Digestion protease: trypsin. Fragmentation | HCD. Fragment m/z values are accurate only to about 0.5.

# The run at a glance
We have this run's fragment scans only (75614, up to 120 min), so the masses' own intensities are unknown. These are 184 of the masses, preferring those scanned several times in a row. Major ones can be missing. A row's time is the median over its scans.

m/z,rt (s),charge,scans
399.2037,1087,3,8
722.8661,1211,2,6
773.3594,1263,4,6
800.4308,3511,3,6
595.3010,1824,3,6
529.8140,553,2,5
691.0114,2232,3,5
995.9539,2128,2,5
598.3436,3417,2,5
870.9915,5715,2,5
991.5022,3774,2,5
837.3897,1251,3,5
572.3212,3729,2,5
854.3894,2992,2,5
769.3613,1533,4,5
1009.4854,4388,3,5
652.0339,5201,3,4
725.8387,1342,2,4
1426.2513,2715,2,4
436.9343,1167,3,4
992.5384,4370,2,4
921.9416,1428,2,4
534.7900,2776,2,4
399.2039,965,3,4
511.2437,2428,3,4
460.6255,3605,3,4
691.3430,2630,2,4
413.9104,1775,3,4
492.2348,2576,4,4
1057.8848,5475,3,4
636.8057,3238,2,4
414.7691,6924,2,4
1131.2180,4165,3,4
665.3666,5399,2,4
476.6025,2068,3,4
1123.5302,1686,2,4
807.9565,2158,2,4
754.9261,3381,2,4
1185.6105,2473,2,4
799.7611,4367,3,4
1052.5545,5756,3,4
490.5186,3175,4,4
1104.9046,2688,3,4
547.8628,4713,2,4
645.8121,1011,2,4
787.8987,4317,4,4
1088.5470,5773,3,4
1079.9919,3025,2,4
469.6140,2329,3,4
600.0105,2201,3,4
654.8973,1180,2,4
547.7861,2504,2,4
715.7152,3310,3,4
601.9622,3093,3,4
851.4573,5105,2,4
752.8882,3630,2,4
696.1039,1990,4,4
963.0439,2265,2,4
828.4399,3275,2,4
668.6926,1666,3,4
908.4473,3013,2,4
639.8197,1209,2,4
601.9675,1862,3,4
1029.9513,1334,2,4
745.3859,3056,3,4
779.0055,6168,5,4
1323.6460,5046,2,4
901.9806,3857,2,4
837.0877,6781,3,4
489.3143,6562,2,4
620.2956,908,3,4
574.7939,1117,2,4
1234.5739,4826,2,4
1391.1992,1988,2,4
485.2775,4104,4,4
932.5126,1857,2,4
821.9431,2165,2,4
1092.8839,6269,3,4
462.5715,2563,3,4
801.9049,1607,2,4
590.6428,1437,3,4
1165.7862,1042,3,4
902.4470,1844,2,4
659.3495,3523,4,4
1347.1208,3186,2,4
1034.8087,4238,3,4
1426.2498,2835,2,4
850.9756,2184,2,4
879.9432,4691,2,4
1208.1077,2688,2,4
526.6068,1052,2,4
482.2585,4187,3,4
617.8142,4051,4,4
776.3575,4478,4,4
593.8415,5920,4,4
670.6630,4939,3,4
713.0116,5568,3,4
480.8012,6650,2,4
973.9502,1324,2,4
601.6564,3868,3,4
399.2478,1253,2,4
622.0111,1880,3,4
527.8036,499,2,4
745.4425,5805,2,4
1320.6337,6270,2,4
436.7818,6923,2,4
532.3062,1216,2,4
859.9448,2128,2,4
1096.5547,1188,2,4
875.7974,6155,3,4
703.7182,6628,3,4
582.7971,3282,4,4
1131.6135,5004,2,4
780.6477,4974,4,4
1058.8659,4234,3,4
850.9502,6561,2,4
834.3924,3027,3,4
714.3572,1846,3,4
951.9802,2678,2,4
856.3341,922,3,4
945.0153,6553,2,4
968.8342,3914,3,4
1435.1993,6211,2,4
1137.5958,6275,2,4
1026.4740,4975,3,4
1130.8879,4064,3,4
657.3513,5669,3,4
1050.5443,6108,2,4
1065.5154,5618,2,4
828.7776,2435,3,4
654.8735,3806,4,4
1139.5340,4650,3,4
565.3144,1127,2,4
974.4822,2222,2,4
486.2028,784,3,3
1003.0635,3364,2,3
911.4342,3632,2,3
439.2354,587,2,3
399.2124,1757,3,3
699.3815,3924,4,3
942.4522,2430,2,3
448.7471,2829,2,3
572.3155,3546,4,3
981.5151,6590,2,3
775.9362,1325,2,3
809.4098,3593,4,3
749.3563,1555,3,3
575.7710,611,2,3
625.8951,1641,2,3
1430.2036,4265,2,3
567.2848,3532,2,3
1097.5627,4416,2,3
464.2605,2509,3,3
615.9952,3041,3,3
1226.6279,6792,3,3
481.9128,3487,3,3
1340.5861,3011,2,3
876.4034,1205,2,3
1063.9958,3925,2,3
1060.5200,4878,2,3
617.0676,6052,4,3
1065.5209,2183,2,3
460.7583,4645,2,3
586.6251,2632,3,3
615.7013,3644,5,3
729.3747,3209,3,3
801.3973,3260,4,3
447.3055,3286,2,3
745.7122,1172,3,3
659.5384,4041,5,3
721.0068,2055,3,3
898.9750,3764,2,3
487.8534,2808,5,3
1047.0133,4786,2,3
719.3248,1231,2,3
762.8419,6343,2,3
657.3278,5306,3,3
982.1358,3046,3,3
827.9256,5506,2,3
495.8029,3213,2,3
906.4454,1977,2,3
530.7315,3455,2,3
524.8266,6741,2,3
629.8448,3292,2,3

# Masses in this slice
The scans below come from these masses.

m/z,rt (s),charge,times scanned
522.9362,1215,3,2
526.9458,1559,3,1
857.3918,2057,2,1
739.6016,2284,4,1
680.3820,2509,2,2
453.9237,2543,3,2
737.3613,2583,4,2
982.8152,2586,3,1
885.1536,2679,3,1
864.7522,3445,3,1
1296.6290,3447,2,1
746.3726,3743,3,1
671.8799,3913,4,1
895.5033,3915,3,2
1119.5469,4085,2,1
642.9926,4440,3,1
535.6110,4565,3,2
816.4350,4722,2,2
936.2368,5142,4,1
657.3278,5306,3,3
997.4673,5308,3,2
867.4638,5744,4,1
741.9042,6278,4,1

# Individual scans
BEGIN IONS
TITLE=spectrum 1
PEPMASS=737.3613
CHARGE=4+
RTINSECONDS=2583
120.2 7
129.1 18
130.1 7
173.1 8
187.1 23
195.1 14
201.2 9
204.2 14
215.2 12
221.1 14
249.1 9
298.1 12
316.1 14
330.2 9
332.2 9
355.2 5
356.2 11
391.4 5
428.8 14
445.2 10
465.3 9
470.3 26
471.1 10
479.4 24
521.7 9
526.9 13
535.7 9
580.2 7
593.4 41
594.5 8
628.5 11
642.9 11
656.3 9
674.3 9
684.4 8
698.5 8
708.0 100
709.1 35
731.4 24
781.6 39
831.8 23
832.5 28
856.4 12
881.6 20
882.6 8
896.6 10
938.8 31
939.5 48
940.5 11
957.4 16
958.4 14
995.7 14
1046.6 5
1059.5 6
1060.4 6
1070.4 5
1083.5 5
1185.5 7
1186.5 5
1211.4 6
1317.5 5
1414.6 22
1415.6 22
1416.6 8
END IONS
Peaks accounted for:
y12++: 708.0
b11++: 593.4
y13++: 781.6
y16++: 938.8
b9++: 479.4
y2-NH3: 187.1
y14++: 831.8
y12 iso1: 1415.6
y12: 1414.6
y15++: 881.6
y1-H2O: 129.1
b9: 957.4
y17++: 995.7
y2: 204.2
b8++: 428.8
b2: 195.1
b8: 856.4
b12++: 642.9
y8: 896.6
y4: 445.2
y3: 332.2
b10++: 535.7
b11: 1185.5
F immonium: 120.2
b6: 580.2
y9: 1059.5
b10: 1070.4
b7++: 355.2
b11 iso1: 1186.5
y11: 1317.5
Proposed sequence: GHKAGEEFTIDVTFPEEYHAENLKGK [near certain]

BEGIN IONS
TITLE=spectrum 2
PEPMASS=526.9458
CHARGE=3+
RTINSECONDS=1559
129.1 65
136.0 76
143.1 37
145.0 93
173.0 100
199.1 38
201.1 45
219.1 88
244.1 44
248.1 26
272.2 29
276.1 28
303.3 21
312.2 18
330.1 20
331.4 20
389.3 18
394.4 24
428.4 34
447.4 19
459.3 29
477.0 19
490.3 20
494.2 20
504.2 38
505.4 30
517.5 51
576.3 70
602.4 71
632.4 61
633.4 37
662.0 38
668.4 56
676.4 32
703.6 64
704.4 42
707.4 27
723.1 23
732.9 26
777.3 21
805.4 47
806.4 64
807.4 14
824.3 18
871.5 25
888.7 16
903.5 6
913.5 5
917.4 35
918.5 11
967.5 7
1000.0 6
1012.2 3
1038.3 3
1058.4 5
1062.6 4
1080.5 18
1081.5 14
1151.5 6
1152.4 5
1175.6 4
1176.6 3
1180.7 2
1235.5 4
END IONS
Peaks accounted for:
b2: 173.0
a2: 145.0
Y immonium: 136.0
y11++: 576.3
y14++: 703.6
y6: 632.4
y13++: 668.4
b3: 244.1
y5: 504.2
y9: 917.4
y9++: 459.3
y2-NH3: 272.2
y4: 447.4
y10: 1080.5
y10 iso1: 1081.5
y9 iso1: 918.5
y11: 1151.5
y11 iso1: 1152.4
y10-H2O: 1062.6
Proposed sequence: TAAALAYGLDKGTGNR [near certain]

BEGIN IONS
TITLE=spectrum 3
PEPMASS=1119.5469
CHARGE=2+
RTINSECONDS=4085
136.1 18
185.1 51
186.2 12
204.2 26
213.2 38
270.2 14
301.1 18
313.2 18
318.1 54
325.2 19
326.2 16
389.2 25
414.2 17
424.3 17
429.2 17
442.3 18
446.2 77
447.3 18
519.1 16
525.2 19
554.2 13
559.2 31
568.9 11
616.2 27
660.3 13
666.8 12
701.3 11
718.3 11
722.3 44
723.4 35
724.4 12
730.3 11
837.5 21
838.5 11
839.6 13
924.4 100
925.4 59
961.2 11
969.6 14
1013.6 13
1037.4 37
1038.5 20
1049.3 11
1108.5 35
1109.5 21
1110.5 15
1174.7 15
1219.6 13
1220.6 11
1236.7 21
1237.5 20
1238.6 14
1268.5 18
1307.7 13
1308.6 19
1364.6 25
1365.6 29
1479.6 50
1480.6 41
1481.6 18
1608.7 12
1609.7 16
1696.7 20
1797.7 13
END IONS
Peaks accounted for:
y9: 924.4
y5: 446.2
y9 iso1: 925.4
y3: 318.1
a2: 185.1
y15: 1479.6
y7: 722.3
y15 iso1: 1480.6
b2: 213.2
y10: 1037.4
y11: 1108.5
y6: 559.2
y2: 204.2
y14: 1364.6
y4: 389.2
y8: 837.5
y12: 1236.7
y11 iso1: 1109.5
y10 iso1: 1038.5
y12 iso1: 1237.5
b6-H2O: 525.2
y5 iso1: 447.3
y3-NH3: 301.1
b5: 442.3
Y immonium: 136.1
b5-H2O: 424.3
y5-NH3: 429.2
a5: 414.2
b3: 270.2
y12-NH3: 1219.6
y21++: 1013.6
y13: 1307.7
y16: 1608.7
y8 iso1: 838.5
y12-NH3 iso1: 1220.6
Proposed sequence: VIGTATSEN(+0.98)GAQAISDYLGANGK [very likely]; or VIGTATSENGAQ(+0.98)AISDYLGANGK [long shot]

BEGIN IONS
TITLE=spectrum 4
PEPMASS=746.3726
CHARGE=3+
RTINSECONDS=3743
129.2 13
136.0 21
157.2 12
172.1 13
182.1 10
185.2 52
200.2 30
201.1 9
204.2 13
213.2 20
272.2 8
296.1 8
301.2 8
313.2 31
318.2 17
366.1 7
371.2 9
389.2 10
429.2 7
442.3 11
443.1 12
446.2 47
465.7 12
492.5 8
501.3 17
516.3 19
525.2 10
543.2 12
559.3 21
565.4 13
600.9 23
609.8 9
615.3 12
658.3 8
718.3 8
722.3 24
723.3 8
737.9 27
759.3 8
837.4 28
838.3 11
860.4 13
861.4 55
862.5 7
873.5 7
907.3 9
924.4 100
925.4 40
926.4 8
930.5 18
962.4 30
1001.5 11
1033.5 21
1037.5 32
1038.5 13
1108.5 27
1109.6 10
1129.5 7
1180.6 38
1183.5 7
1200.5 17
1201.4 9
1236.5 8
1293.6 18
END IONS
Against scan 3, this peptide measures about 0.98 Da lighter. Recurring here: that scan's y5, y6, y7, y8, y9, y10, y11 and y12.
Peaks accounted for:
y9: 924.4
a2: 185.2
y5: 446.2
y9 iso1: 925.4
y10: 1037.5
y8: 837.4
y11: 1108.5
y7: 722.3
b13++: 600.9
Y immonium: 136.0
y6: 559.3
b2: 213.2
b10: 930.5
b13: 1200.5
y3: 318.2
b11++: 501.3
y2: 204.2
b12++: 565.4
y10 iso1: 1038.5
y1-H2O: 129.2
b6: 543.2
y8 iso1: 838.3
b5: 442.3
b11: 1001.5
y11 iso1: 1109.6
y4: 389.2
b6-H2O: 525.2
y9-NH3: 907.3
y12-H2O++: 609.8
b4: 371.2
b13 iso1: 1201.4
y7 iso1: 723.3
y12: 1236.5
b8: 759.3
b11-H2O++: 492.5
b6++: 272.2
y5-NH3: 429.2
b12: 1129.5
b13-NH3: 1183.5
b9: 873.5
Proposed sequence: VIGTATSENGAQAISDYLGANGK [near certain]

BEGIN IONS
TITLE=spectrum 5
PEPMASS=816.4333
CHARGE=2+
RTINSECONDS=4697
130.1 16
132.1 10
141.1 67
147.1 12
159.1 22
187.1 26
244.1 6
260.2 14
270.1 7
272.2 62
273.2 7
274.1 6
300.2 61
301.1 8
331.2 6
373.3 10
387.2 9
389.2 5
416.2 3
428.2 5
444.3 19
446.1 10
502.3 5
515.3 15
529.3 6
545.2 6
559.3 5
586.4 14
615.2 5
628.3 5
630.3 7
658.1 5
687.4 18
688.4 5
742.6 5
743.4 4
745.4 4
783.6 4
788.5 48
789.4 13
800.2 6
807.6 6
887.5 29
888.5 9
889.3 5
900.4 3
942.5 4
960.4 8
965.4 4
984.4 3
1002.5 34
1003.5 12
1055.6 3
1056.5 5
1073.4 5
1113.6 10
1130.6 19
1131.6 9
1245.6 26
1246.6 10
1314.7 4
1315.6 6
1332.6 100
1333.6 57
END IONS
Peaks accounted for:
y13: 1332.6
a2: 272.2
b2: 300.2
y13 iso1: 1333.6
y8: 788.5
y10: 1002.5
y9: 887.5
y12: 1245.6
W immonium: 159.1
y11: 1130.6
y4: 444.3
y7: 687.4
y1-NH3: 130.1
y5: 515.3
y6: 586.4
y2: 260.2
y8 iso1: 789.4
y1: 147.1
y10 iso1: 1003.5
y11-NH3: 1113.6
y3: 373.3
y12 iso1: 1246.6
y9 iso1: 888.5
b3: 387.2
y11 iso1: 1131.6
b5: 630.3
y13-NH3: 1315.6
parent-H2O++: 807.6
b4: 502.3
y7 iso1: 688.4
y13-H2O: 1314.7
b6: 745.4
y10-H2O: 984.4
Proposed sequence: LWSDQDVTTAAALLK [near certain]

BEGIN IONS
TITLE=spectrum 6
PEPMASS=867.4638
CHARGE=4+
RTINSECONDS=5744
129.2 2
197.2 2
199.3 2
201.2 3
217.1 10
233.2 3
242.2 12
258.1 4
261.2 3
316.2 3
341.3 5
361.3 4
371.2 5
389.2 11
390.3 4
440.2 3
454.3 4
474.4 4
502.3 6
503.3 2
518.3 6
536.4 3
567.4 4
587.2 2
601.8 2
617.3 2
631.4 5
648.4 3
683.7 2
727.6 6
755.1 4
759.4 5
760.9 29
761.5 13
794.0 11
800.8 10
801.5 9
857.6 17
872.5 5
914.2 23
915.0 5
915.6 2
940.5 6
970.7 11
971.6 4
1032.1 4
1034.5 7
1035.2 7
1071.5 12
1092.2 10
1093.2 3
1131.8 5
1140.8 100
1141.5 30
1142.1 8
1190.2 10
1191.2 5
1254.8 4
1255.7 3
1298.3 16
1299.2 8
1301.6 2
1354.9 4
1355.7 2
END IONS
Peaks accounted for:
y22++: 1140.8
y11-NH3: 1141.5
y22+++: 760.9
y17++: 914.2
y16++: 857.6
y25++: 1298.3
b3: 242.2
b10-NH3: 1071.5
b4: 389.2
y18++: 970.7
y23+++: 794.0
y23++: 1190.2
y15++: 800.8
y21++: 1092.2
y20++: 1034.5
y14++: 727.6
b5: 502.3
b8: 872.5
b6: 631.4
b4-H2O: 371.2
b7: 759.4
y24++: 1254.8
y26++: 1354.9
b4 iso1: 390.3
y2-NH3: 201.2
y12++: 648.4
y8: 915.6
y5: 617.3
b5 iso1: 503.3
Proposed sequence: GAIFIEQISEVPDGAILIFSAHGVSQAVRNEAK [near certain]

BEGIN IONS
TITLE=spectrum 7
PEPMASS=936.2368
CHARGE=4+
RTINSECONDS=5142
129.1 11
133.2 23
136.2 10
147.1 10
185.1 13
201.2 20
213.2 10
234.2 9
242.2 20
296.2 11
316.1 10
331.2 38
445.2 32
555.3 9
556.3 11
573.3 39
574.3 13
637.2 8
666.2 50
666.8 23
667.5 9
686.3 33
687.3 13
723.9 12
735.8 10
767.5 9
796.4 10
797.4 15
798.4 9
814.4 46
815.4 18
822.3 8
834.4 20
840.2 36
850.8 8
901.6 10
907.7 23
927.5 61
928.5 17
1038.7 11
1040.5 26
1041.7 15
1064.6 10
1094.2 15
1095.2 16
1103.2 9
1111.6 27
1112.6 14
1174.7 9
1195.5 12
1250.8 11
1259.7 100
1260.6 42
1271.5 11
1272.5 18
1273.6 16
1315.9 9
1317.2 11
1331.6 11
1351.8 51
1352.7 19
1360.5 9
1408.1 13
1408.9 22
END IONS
Peaks accounted for:
b23++: 1259.7
y8: 927.5
b25++: 1351.8
y7: 814.4
y5: 573.3
y3: 331.2
b23+++: 840.2
y6: 686.3
y4: 445.2
y10: 1111.6
y9: 1040.5
b16++: 907.7
b2: 201.2
y7 iso1: 815.4
y8 iso1: 928.5
y7-NH3: 797.4
y9 iso1: 1041.7
y10 iso1: 1112.6
y5 iso1: 574.3
b26++: 1408.1
y6 iso1: 687.3
b23-H2O++: 1250.8
b3-H2O: 296.2
y1-H2O: 129.1
y5-NH3 or y10++: 556.3
y7-H2O: 796.4
b25+++: 901.6
y1: 147.1
b5 or y5-H2O: 555.3
y2: 234.2
y7-NH3 iso1: 798.4
b11++: 637.2
Proposed sequence: ISIQLNDGREFDAKLIGSDDQSDIALLQIQNPSK [near certain]

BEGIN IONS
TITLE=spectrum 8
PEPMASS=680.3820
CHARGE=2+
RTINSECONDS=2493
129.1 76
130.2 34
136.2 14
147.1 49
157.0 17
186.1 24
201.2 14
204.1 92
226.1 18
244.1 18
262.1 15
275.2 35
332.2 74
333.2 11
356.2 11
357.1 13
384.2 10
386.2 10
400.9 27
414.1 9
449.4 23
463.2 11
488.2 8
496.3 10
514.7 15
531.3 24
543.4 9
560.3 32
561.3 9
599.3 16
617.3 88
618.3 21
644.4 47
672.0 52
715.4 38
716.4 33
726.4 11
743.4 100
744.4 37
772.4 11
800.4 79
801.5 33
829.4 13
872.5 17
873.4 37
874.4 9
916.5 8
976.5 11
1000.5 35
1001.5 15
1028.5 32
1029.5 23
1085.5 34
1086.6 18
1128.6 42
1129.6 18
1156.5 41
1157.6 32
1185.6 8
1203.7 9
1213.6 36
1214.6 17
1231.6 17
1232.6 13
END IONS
Peaks accounted for:
b6: 743.4
y2: 204.1
y7: 617.3
b7: 800.4
a1: 129.1
y4: 332.2
y1: 147.1
b5: 644.4
b11: 1156.5
b6 iso1: 744.4
b12: 1213.6
y3: 275.2
b10: 1085.5
y8: 716.4
b7 iso1: 801.5
y6: 560.3
b11 iso1: 1157.6
b9: 1028.5
b7++: 400.9
b4: 531.3
y2-H2O: 186.1
b8++: 449.4
b9 iso1: 1029.5
y7 iso1: 618.3
b10 iso1: 1086.6
b12 iso1: 1214.6
b9++: 514.7
y9: 829.4
a3: 356.2
y10: 976.5
b6-NH3: 726.4
y5: 463.2
b3: 384.2
b10++: 543.4
y12: 1203.7
y6 iso1: 561.3
a12 or y12-H2O: 1185.6
Proposed sequence: RNIFLVGPMGAGK [near certain]

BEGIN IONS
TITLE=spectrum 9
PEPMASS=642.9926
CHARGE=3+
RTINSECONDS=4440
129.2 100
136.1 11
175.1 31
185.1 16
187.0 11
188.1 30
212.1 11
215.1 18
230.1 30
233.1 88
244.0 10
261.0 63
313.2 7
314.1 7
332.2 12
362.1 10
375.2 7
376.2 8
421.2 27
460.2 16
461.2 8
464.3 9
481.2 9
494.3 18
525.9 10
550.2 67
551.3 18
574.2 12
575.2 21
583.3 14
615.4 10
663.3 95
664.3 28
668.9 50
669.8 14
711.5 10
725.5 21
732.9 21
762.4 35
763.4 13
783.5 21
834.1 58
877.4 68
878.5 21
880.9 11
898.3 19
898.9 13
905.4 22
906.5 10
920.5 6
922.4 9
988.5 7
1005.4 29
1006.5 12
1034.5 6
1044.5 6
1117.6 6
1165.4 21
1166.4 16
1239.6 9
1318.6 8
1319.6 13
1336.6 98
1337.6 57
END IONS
Peaks accounted for:
y11: 1336.6
y5: 663.3
a2: 233.1
y7: 877.4
y4: 550.2
b2: 261.0
y14++: 834.1
y11 iso1: 1337.6
y11++: 668.9
y6: 762.4
y1: 175.1
y8: 1005.4
y5 iso1: 664.3
y3: 421.2
b10: 1165.4
y12++: 732.9
y13++: 783.5
y7 iso1: 878.5
y15++: 898.3
y8-H2O++: 494.3
y4 iso1: 551.3
b10 iso1: 1166.4
b10++: 583.3
y6 iso1: 763.4
y11-NH3: 1319.6
y8 iso1: 1006.5
y5++: 332.2
b5-NH3 or b10-H2O++: 574.2
b9++: 525.9
b3: 362.1
b8: 922.4
y10: 1239.6
y11-H2O: 1318.6
y8-NH3: 988.5
Proposed sequence: METTKPSFQDVLEFVR [near certain]

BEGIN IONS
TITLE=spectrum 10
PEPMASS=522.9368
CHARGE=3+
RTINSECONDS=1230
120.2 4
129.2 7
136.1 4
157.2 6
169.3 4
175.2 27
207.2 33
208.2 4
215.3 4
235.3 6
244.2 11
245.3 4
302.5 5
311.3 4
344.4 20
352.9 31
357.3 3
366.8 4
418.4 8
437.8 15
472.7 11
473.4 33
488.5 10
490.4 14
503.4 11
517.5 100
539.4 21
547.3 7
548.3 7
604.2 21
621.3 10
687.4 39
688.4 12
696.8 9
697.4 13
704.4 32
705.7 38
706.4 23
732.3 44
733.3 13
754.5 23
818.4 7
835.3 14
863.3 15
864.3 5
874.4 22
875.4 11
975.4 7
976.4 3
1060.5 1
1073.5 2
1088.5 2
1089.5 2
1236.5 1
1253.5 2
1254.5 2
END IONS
Peaks accounted for:
b7: 732.3
y5-NH3: 687.4
y12++: 705.7
y5: 704.4
y5++: 352.9
y1: 175.2
b6: 604.2
y9++: 539.4
b8: 863.3
y6: 835.3
b7 iso1: 733.3
y5-NH3 iso1: 688.4
b12++ or y12-H2O++: 696.8
y6++: 418.4
y6-NH3: 818.4
a1: 129.2
b5: 547.3
b8 iso1: 864.3
b6++: 302.5
F immonium: 120.2
b7++: 366.8
Y immonium: 136.1
b10: 1073.5
b11: 1236.5
Proposed sequence: RGFEGGQMPLYRR [near certain]

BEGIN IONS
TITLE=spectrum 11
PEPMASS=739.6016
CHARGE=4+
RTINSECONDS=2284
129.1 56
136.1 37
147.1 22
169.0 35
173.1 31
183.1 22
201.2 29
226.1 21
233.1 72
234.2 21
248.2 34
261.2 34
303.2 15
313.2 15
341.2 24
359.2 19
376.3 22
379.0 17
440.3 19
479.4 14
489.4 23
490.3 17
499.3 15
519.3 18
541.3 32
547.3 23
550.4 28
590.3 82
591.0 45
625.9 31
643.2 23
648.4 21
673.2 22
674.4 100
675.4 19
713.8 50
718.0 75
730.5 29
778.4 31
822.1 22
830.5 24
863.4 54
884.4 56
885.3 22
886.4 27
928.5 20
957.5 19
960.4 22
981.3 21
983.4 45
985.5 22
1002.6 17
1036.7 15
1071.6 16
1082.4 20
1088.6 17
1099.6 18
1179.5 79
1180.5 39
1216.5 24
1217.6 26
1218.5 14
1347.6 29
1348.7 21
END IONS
Peaks accounted for: no assignments
Proposed sequence: no peptide assigned

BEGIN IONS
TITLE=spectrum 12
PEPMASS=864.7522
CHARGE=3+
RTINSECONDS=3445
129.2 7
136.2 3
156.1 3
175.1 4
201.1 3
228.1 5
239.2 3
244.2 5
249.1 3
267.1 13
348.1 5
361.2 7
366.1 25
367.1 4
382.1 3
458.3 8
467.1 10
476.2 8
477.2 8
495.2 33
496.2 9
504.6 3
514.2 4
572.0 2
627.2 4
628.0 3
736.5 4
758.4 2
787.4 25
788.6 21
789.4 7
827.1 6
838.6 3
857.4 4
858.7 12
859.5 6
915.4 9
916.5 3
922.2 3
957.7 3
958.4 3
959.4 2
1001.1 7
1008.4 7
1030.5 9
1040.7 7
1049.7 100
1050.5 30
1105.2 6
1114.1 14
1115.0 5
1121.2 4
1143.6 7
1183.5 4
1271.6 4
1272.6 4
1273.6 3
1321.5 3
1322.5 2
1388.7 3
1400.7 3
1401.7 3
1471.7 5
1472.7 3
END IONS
Peaks accounted for:
y19++: 1049.7
b4: 495.2
y7: 787.4
b3: 366.1
y20++: 1114.1
parent-H2O+++: 858.7
a4: 467.1
y9: 1030.5
y8: 915.4
b4 iso1: 496.2
y4: 476.2
y3: 361.2
y10: 1143.6
b9: 1008.4
y18++: 1001.1
y13: 1471.7
b3-H2O: 348.1
y2-H2O: 244.2
b3 iso1: 367.1
y15++: 857.4
y1: 175.1
y11: 1271.6
y13++: 736.5
a2: 201.1
y12: 1400.7
y17++: 957.7
y12 iso1: 1401.7
y8 iso1: 916.5
y13 iso1: 1472.7
b12: 1321.5
b12 iso1: 1322.5
Proposed sequence: LDHEPSAEEIAEQLDKPVDDVSR [near certain]

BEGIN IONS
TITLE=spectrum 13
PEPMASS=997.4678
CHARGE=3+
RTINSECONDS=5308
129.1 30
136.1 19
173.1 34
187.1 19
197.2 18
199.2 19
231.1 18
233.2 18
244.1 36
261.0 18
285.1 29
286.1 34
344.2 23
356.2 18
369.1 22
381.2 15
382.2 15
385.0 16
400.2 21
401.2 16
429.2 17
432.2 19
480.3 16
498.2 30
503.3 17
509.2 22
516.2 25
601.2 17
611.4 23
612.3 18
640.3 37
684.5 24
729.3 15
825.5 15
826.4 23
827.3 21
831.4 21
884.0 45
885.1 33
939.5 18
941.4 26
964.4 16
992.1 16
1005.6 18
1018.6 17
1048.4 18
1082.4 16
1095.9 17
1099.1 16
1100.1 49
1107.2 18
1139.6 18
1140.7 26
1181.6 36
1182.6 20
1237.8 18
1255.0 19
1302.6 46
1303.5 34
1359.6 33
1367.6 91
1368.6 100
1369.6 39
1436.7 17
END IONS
Peaks accounted for:
y12: 1367.6
y20++: 1100.1
y23++: 1302.6
y16++: 884.0
y6: 640.3
y2: 244.1
y21++: 1181.6
b3: 286.1
b2: 173.1
y1-H2O: 129.1
b5-H2O: 498.2
y17++: 941.4
b5: 516.2
y12++: 684.5
b6-H2O: 611.4
y7: 826.4
y5: 509.2
b4-H2O: 369.1
b8-H2O: 831.4
Y immonium: 136.1
y8: 939.5
y10: 1139.6
y3: 381.2
Proposed sequence: TALTELYGMEN(+0.98)PSSQPMAELWMGAHPK [toss-up]; or TALTELYGMENPSSQ(+0.98)PMAELWMGAHPK [long shot]; or TALTELYGMENPSSQPMAELWMGAHPK isolated at M+1 [long shot]

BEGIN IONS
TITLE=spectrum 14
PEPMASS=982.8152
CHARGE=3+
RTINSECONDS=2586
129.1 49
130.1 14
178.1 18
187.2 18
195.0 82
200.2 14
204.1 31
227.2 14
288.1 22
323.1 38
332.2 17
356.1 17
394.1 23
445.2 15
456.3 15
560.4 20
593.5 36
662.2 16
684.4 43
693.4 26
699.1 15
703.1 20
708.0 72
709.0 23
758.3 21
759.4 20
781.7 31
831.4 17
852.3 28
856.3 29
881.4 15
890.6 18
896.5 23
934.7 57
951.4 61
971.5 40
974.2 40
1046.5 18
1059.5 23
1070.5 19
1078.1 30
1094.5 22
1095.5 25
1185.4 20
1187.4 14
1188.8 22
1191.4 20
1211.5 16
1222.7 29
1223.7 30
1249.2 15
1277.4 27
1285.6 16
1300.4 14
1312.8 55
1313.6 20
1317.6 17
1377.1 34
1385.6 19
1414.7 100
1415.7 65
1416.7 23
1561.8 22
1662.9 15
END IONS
Same neutral mass as scan 1, in a different charge state and at about the same time. The peaks in common include scan 1's y4, y8, y9, y11, y12, y12++, y13++ and y15++.
Peaks accounted for:
y12: 1414.7
b2: 195.0
y12++: 708.0
y12 iso1: 1415.7
y23++: 1312.8
y1-H2O: 129.1
b18+++ or b13-H2O++: 684.4
b3: 323.1
b11++: 593.5
y24++: 1377.1
y13++: 781.7
y2: 204.1
b8: 856.3
y22++: 1277.4
b13++: 693.4
b4: 394.1
y8: 896.5
y9: 1059.5
b19++: 1094.5
y13: 1561.8
b14-NH3++ or b14-H2O++: 758.3
y7: 759.4
b11: 1185.4
b10: 1070.5
b13: 1385.6
y18++: 1046.5
y3: 332.2
y11: 1317.6
y15++: 881.4
y14: 1662.9
y4: 445.2
Proposed sequence: GHKAGEEFTIDVTFPEEYHAENLKGK [near certain]

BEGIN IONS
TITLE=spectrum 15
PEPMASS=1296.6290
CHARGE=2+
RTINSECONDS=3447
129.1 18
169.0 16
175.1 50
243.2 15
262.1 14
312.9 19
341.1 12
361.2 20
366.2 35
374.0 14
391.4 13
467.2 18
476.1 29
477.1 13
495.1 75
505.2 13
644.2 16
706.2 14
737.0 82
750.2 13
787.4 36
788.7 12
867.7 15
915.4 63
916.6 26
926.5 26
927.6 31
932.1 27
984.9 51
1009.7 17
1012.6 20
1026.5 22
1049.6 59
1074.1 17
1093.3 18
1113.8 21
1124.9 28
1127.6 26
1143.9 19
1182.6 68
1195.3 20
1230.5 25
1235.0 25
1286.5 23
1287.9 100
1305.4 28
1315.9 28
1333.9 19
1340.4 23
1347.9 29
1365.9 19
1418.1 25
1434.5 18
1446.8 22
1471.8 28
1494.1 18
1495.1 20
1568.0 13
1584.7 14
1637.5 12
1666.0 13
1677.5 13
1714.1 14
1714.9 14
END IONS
The same neutral mass as scan 12, in a different charge state and at about the same time. Recurring here: scan 12's b4, y1, y3, y4, y7, y8, y13 and y19++.
Peaks accounted for:
parent-H2O++: 1287.9
b4: 495.1
y21++: 1182.6
y8: 915.4
y19++: 1049.6
y1: 175.1
y7: 787.4
b3: 366.2
y4: 476.1
y13: 1471.8
y8 iso1: 916.6
y3: 361.2
y9-H2O: 1012.6
a4: 467.2
y14: 1584.7
y2: 262.1
b7: 750.2
Proposed sequence: LDHEPSAEEIAEQLDKPVDDVSR [near certain]

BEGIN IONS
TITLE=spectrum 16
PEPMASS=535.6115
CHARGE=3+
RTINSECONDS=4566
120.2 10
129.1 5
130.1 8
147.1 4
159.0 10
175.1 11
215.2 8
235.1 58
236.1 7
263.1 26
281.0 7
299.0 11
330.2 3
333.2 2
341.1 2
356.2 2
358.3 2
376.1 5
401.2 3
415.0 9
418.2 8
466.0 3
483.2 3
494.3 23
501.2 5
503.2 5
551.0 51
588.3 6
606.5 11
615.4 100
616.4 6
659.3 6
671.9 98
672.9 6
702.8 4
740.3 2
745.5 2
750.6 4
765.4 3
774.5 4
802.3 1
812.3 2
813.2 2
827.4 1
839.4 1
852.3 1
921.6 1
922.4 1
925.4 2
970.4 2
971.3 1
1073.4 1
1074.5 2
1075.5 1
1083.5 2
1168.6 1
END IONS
Peaks accounted for:
y11++: 615.4
y12++: 671.9
a2: 235.1
y10++: 551.0
b2: 263.1
y9++: 494.3
y11-H2O++: 606.5
y1: 175.1
F immonium: 120.2
W immonium: 159.0
y3: 418.2
y2-NH3: 215.2
y6: 659.3
y5: 588.3
b3: 376.1
y7: 774.5
y8++: 466.0
y3-NH3: 401.2
y13++: 745.5
b10: 1074.5
b10 iso1: 1075.5
Proposed sequence: DFIEIGRDAGLWGR [near certain]

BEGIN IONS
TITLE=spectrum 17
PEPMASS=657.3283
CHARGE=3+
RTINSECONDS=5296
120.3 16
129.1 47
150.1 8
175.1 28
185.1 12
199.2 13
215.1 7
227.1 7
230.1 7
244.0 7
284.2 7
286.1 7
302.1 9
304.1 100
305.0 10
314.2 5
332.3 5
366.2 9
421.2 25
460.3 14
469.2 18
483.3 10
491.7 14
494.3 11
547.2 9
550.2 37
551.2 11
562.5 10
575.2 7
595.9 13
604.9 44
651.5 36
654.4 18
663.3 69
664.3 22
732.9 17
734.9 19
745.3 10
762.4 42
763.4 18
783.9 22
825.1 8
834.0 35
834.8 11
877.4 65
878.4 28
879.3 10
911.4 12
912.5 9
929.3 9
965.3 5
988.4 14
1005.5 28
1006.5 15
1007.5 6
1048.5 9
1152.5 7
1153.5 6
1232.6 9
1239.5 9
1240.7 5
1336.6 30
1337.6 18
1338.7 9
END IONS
Against scan 9, this peptide measures about 43.01 Da heavier. Shared peaks include that scan's y5++, y6, y7, y8, y10, y11, y12++ and y14++. Shifted by that mass, divided by the ion's charge: that scan's b2 to 304.1, b8 to 965.3, b9++ to 547.2, b10++ to 604.9.
Peaks accounted for:
b2: 304.1
y5: 663.3
y7: 877.4
b10++: 604.9
y6: 762.4
y4: 550.2
parent-H2O+++: 651.5
y14++: 834.0
y11: 1336.6
y7 iso1: 878.4
y8: 1005.5
y1: 175.1
y3: 421.2
y5 iso1: 664.3
y6 iso1: 763.4
y11 iso1: 1337.6
b11++: 654.4
y12++: 732.9
y8 iso1: 1006.5
y8-NH3: 988.4
b10-H2O++: 595.9
y8-H2O++: 494.3
y4 iso1: 551.2
y6-NH3: 745.3
b8++: 483.3
b6++: 366.2
b9++: 547.2
y10: 1239.5
y14-H2O++: 825.1
y9: 1152.5
b2-H2O: 286.1
y9 iso1: 1153.5
b8: 965.3
y5++: 332.3
y10 iso1: 1240.7
Proposed sequence: (+43.01)-METTKPSFQDVLEFVR [toss-up]

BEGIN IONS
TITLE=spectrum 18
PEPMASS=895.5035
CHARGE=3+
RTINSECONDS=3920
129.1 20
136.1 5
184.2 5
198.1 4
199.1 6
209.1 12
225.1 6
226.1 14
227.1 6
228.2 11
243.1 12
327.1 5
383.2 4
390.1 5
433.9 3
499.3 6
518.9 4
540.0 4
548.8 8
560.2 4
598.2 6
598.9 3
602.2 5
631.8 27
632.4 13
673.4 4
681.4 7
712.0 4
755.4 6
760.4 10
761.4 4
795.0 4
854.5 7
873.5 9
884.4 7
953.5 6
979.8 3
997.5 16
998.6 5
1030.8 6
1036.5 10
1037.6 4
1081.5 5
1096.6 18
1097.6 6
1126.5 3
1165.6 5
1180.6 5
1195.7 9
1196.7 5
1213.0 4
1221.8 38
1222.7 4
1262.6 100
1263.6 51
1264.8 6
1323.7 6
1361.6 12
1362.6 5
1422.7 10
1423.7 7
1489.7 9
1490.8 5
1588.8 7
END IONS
Peaks accounted for:
y11: 1262.6
y11 iso1: 1263.6
y23++: 1221.8
y11++: 631.8
b19-H2O++: 997.5
b2-NH3: 226.1
y12: 1361.6
y3++: 209.1
b2: 243.1
y7: 760.4
b14: 1422.7
y9: 1036.5
y8: 873.5
y13: 1489.7
b12: 1195.7
b14 iso1: 1423.7
y12++: 681.4
b13: 1323.7
b12++: 598.2
b2-H2O: 225.1
y19++: 1030.8
y5: 602.2
y13 iso1: 1490.8
y10: 1165.6
b12 iso1: 1196.7
Y immonium: 136.1
y12 iso1: 1362.6
y9 iso1: 1037.6
y7 iso1: 761.4
y6: 673.4
y9++: 518.9
b14++: 712.0
Proposed sequence: NKPATLSTGLVIQVPEYLSAGEKIR [toss-up]; or NKPATLSTGLIVQVPEYLSAGEKIR [toss-up]

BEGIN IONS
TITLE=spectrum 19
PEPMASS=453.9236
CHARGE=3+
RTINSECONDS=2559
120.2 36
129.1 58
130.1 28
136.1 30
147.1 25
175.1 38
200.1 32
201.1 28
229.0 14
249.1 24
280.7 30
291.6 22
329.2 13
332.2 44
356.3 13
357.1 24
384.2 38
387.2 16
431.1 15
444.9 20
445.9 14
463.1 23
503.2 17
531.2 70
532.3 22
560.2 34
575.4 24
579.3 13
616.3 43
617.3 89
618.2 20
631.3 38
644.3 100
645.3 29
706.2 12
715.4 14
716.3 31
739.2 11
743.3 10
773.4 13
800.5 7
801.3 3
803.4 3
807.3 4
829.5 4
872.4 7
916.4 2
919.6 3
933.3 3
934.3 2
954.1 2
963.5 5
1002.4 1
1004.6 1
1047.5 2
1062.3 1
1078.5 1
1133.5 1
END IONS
The same neutral mass as scan 8, at another charge. Shared peaks include that scan's b7, y1, y4, y5, y6, y7, y8 and y9.
Peaks accounted for:
b5: 644.3
y7: 617.3
b4: 531.2
a1 or y1-H2O: 129.1
y4: 332.2
a5: 616.3
b3: 384.2
F immonium: 120.2
y6: 560.2
y8: 716.3
b2++: 136.1
y6++: 280.7
b5 iso1: 645.3
y1: 147.1
y5: 463.1
b4 iso1: 532.3
y7 iso1: 618.2
a4: 503.2
b11++: 579.3
a3: 356.3
b6: 743.3
b7: 800.5
y9: 829.5
b7 iso1: 801.3
Proposed sequence: RNIFLVGPMGAGK [near certain]

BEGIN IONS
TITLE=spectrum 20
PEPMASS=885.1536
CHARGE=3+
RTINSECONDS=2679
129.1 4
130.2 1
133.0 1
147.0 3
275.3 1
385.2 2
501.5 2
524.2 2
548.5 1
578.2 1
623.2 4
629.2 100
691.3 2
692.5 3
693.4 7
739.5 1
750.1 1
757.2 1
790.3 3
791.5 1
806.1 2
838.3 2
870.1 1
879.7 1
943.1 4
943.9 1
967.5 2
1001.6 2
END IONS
Peaks accounted for:
b6: 629.2
y13++: 693.4
y1-H2O: 129.1
y18+++: 623.2
y1: 147.0
b4-NH3: 385.2
Proposed sequence: GDNDNLSALAAILAGADKLLLLTDQK [very likely]

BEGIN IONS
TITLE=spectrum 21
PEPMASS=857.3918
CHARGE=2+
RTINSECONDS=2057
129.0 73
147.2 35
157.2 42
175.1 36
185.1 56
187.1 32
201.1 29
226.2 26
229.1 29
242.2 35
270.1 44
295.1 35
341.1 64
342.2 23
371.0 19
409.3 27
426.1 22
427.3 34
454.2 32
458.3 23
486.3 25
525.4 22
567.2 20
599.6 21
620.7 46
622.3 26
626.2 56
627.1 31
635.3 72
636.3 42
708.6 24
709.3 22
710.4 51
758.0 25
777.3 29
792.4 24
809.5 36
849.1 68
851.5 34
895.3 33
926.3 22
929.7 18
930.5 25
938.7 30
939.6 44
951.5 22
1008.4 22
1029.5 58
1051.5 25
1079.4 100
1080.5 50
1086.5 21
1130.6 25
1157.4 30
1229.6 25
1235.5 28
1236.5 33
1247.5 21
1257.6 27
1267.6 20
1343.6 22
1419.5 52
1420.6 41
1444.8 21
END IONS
Peaks accounted for:
b12: 1079.4
y6: 635.3
y10: 1029.5
b2: 185.1
b16: 1419.5
b16++: 710.4
b12 iso1: 1080.5
a2: 157.2
b16 iso1: 1420.6
b3: 242.2
y2: 295.1
y12: 1157.4
a12: 1051.5
b14-H2O: 1229.6
b11: 1008.4
y14: 1343.6
b10: 951.5
b14: 1247.5
y11: 1086.5
b4: 371.0
Proposed sequence: LAGEGEAGEHGAPAGDLY [near certain]

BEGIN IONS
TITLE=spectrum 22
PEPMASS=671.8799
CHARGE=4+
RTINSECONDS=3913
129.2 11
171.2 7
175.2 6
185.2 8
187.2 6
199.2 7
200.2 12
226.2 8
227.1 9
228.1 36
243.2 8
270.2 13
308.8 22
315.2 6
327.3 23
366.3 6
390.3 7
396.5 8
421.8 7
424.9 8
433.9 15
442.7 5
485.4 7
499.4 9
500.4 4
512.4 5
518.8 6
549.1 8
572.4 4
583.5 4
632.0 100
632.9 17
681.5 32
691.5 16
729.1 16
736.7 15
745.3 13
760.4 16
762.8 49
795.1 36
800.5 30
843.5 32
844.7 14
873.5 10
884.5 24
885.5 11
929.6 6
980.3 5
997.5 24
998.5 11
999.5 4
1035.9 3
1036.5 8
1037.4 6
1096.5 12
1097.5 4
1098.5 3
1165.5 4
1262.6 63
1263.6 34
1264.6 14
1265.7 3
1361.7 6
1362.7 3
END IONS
Peaks accounted for:
y11++: 632.0
y11: 1262.6
y11 iso1: 1263.6
y12++: 681.5
b19-H2O++: 997.5
y7: 760.4
y2-H2O: 270.2
y13++: 745.3
y8: 873.5
y9: 1036.5
b2-NH3: 226.2
b2: 243.2
y12: 1361.7
y1: 175.2
y9 iso1: 1037.4
y9++: 518.8
b5: 512.4
y10: 1165.5
y10++: 583.5
y12 iso1: 1362.7
Proposed sequence: NKPATLSTGLVIQVPEYLSAGEKIR [very likely]

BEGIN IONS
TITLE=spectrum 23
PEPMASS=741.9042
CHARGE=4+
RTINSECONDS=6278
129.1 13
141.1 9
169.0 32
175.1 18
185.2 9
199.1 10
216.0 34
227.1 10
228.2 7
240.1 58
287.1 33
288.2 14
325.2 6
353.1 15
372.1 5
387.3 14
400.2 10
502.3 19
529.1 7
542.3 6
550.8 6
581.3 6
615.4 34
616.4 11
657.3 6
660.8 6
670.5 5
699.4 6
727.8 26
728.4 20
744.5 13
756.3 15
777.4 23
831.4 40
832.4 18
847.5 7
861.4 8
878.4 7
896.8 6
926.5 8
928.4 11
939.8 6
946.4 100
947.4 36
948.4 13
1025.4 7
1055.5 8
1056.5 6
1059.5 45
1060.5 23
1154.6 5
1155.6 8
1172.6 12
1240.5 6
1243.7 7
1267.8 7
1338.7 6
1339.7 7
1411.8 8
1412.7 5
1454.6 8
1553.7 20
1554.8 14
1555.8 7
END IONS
Peaks accounted for:
y8: 946.4
y9: 1059.5
y7: 831.4
y8 iso1: 947.4
b2: 216.0
y5: 615.4
b3: 287.1
b14++: 727.8
y9 iso1: 1060.5
b15++: 777.4
b15: 1553.7
y4: 502.3
y1: 175.1
y7 iso1: 832.4
y21+++ or y14++: 756.3
y3: 387.3
b15 iso1: 1554.8
y2: 288.2
y6: 744.5
y10: 1172.6
y8-H2O: 928.4
y5 iso1: 616.4
b4: 400.2
b2-NH3: 199.1
b14: 1454.6
y10-NH3: 1155.6
b9: 926.5
y13: 1411.8
y11: 1243.7
b5: 529.1
b18++: 896.8
b7: 699.4
b13++: 670.5
y13 iso1: 1412.7
y10-H2O: 1154.6
Proposed sequence: SQAIEGLVKANDIDVPAALIDSEIDVLR [near certain]

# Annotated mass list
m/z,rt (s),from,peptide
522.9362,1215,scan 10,RGFEGGQMPLYRR
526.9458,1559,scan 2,TAAALAYGLDKGTGNR
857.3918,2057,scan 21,LAGEGEAGEHGAPAGDLY
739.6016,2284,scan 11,no label
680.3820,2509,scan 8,RNIFLVGPMGAGK
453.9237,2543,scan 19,RNIFLVGPMGAGK
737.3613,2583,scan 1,GHKAGEEFTIDVTFPEEYHAENLKGK
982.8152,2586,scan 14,GHKAGEEFTIDVTFPEEYHAENLKGK
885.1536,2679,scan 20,GDNDNLSALAAILAGADKLLLLTDQK
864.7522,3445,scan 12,LDHEPSAEEIAEQLDKPVDDVSR
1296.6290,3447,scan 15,LDHEPSAEEIAEQLDKPVDDVSR
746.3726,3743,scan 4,VIGTATSENGAQAISDYLGANGK
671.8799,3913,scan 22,NKPATLSTGLVIQVPEYLSAGEKIR
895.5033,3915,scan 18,NKPATLSTGLVIQVPEYLSAGEKIR (uncertain)
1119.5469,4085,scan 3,VIGTATSEN(+0.98)GAQAISDYLGANGK (site uncertain)
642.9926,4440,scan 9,METTKPSFQDVLEFVR
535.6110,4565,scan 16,DFIEIGRDAGLWGR
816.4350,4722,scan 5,LWSDQDVTTAAALLK
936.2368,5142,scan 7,ISIQLNDGREFDAKLIGSDDQSDIALLQIQNPSK
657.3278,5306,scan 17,(+43.01)-METTKPSFQDVLEFVR (uncertain)
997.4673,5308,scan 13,TALTELYGMEN(+0.98)PSSQPMAELWMGAHPK (modification uncertain)
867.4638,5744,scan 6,GAIFIEQISEVPDGAILIFSAHGVSQAVRNEAK
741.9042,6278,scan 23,SQAIEGLVKANDIDVPAALIDSEIDVLR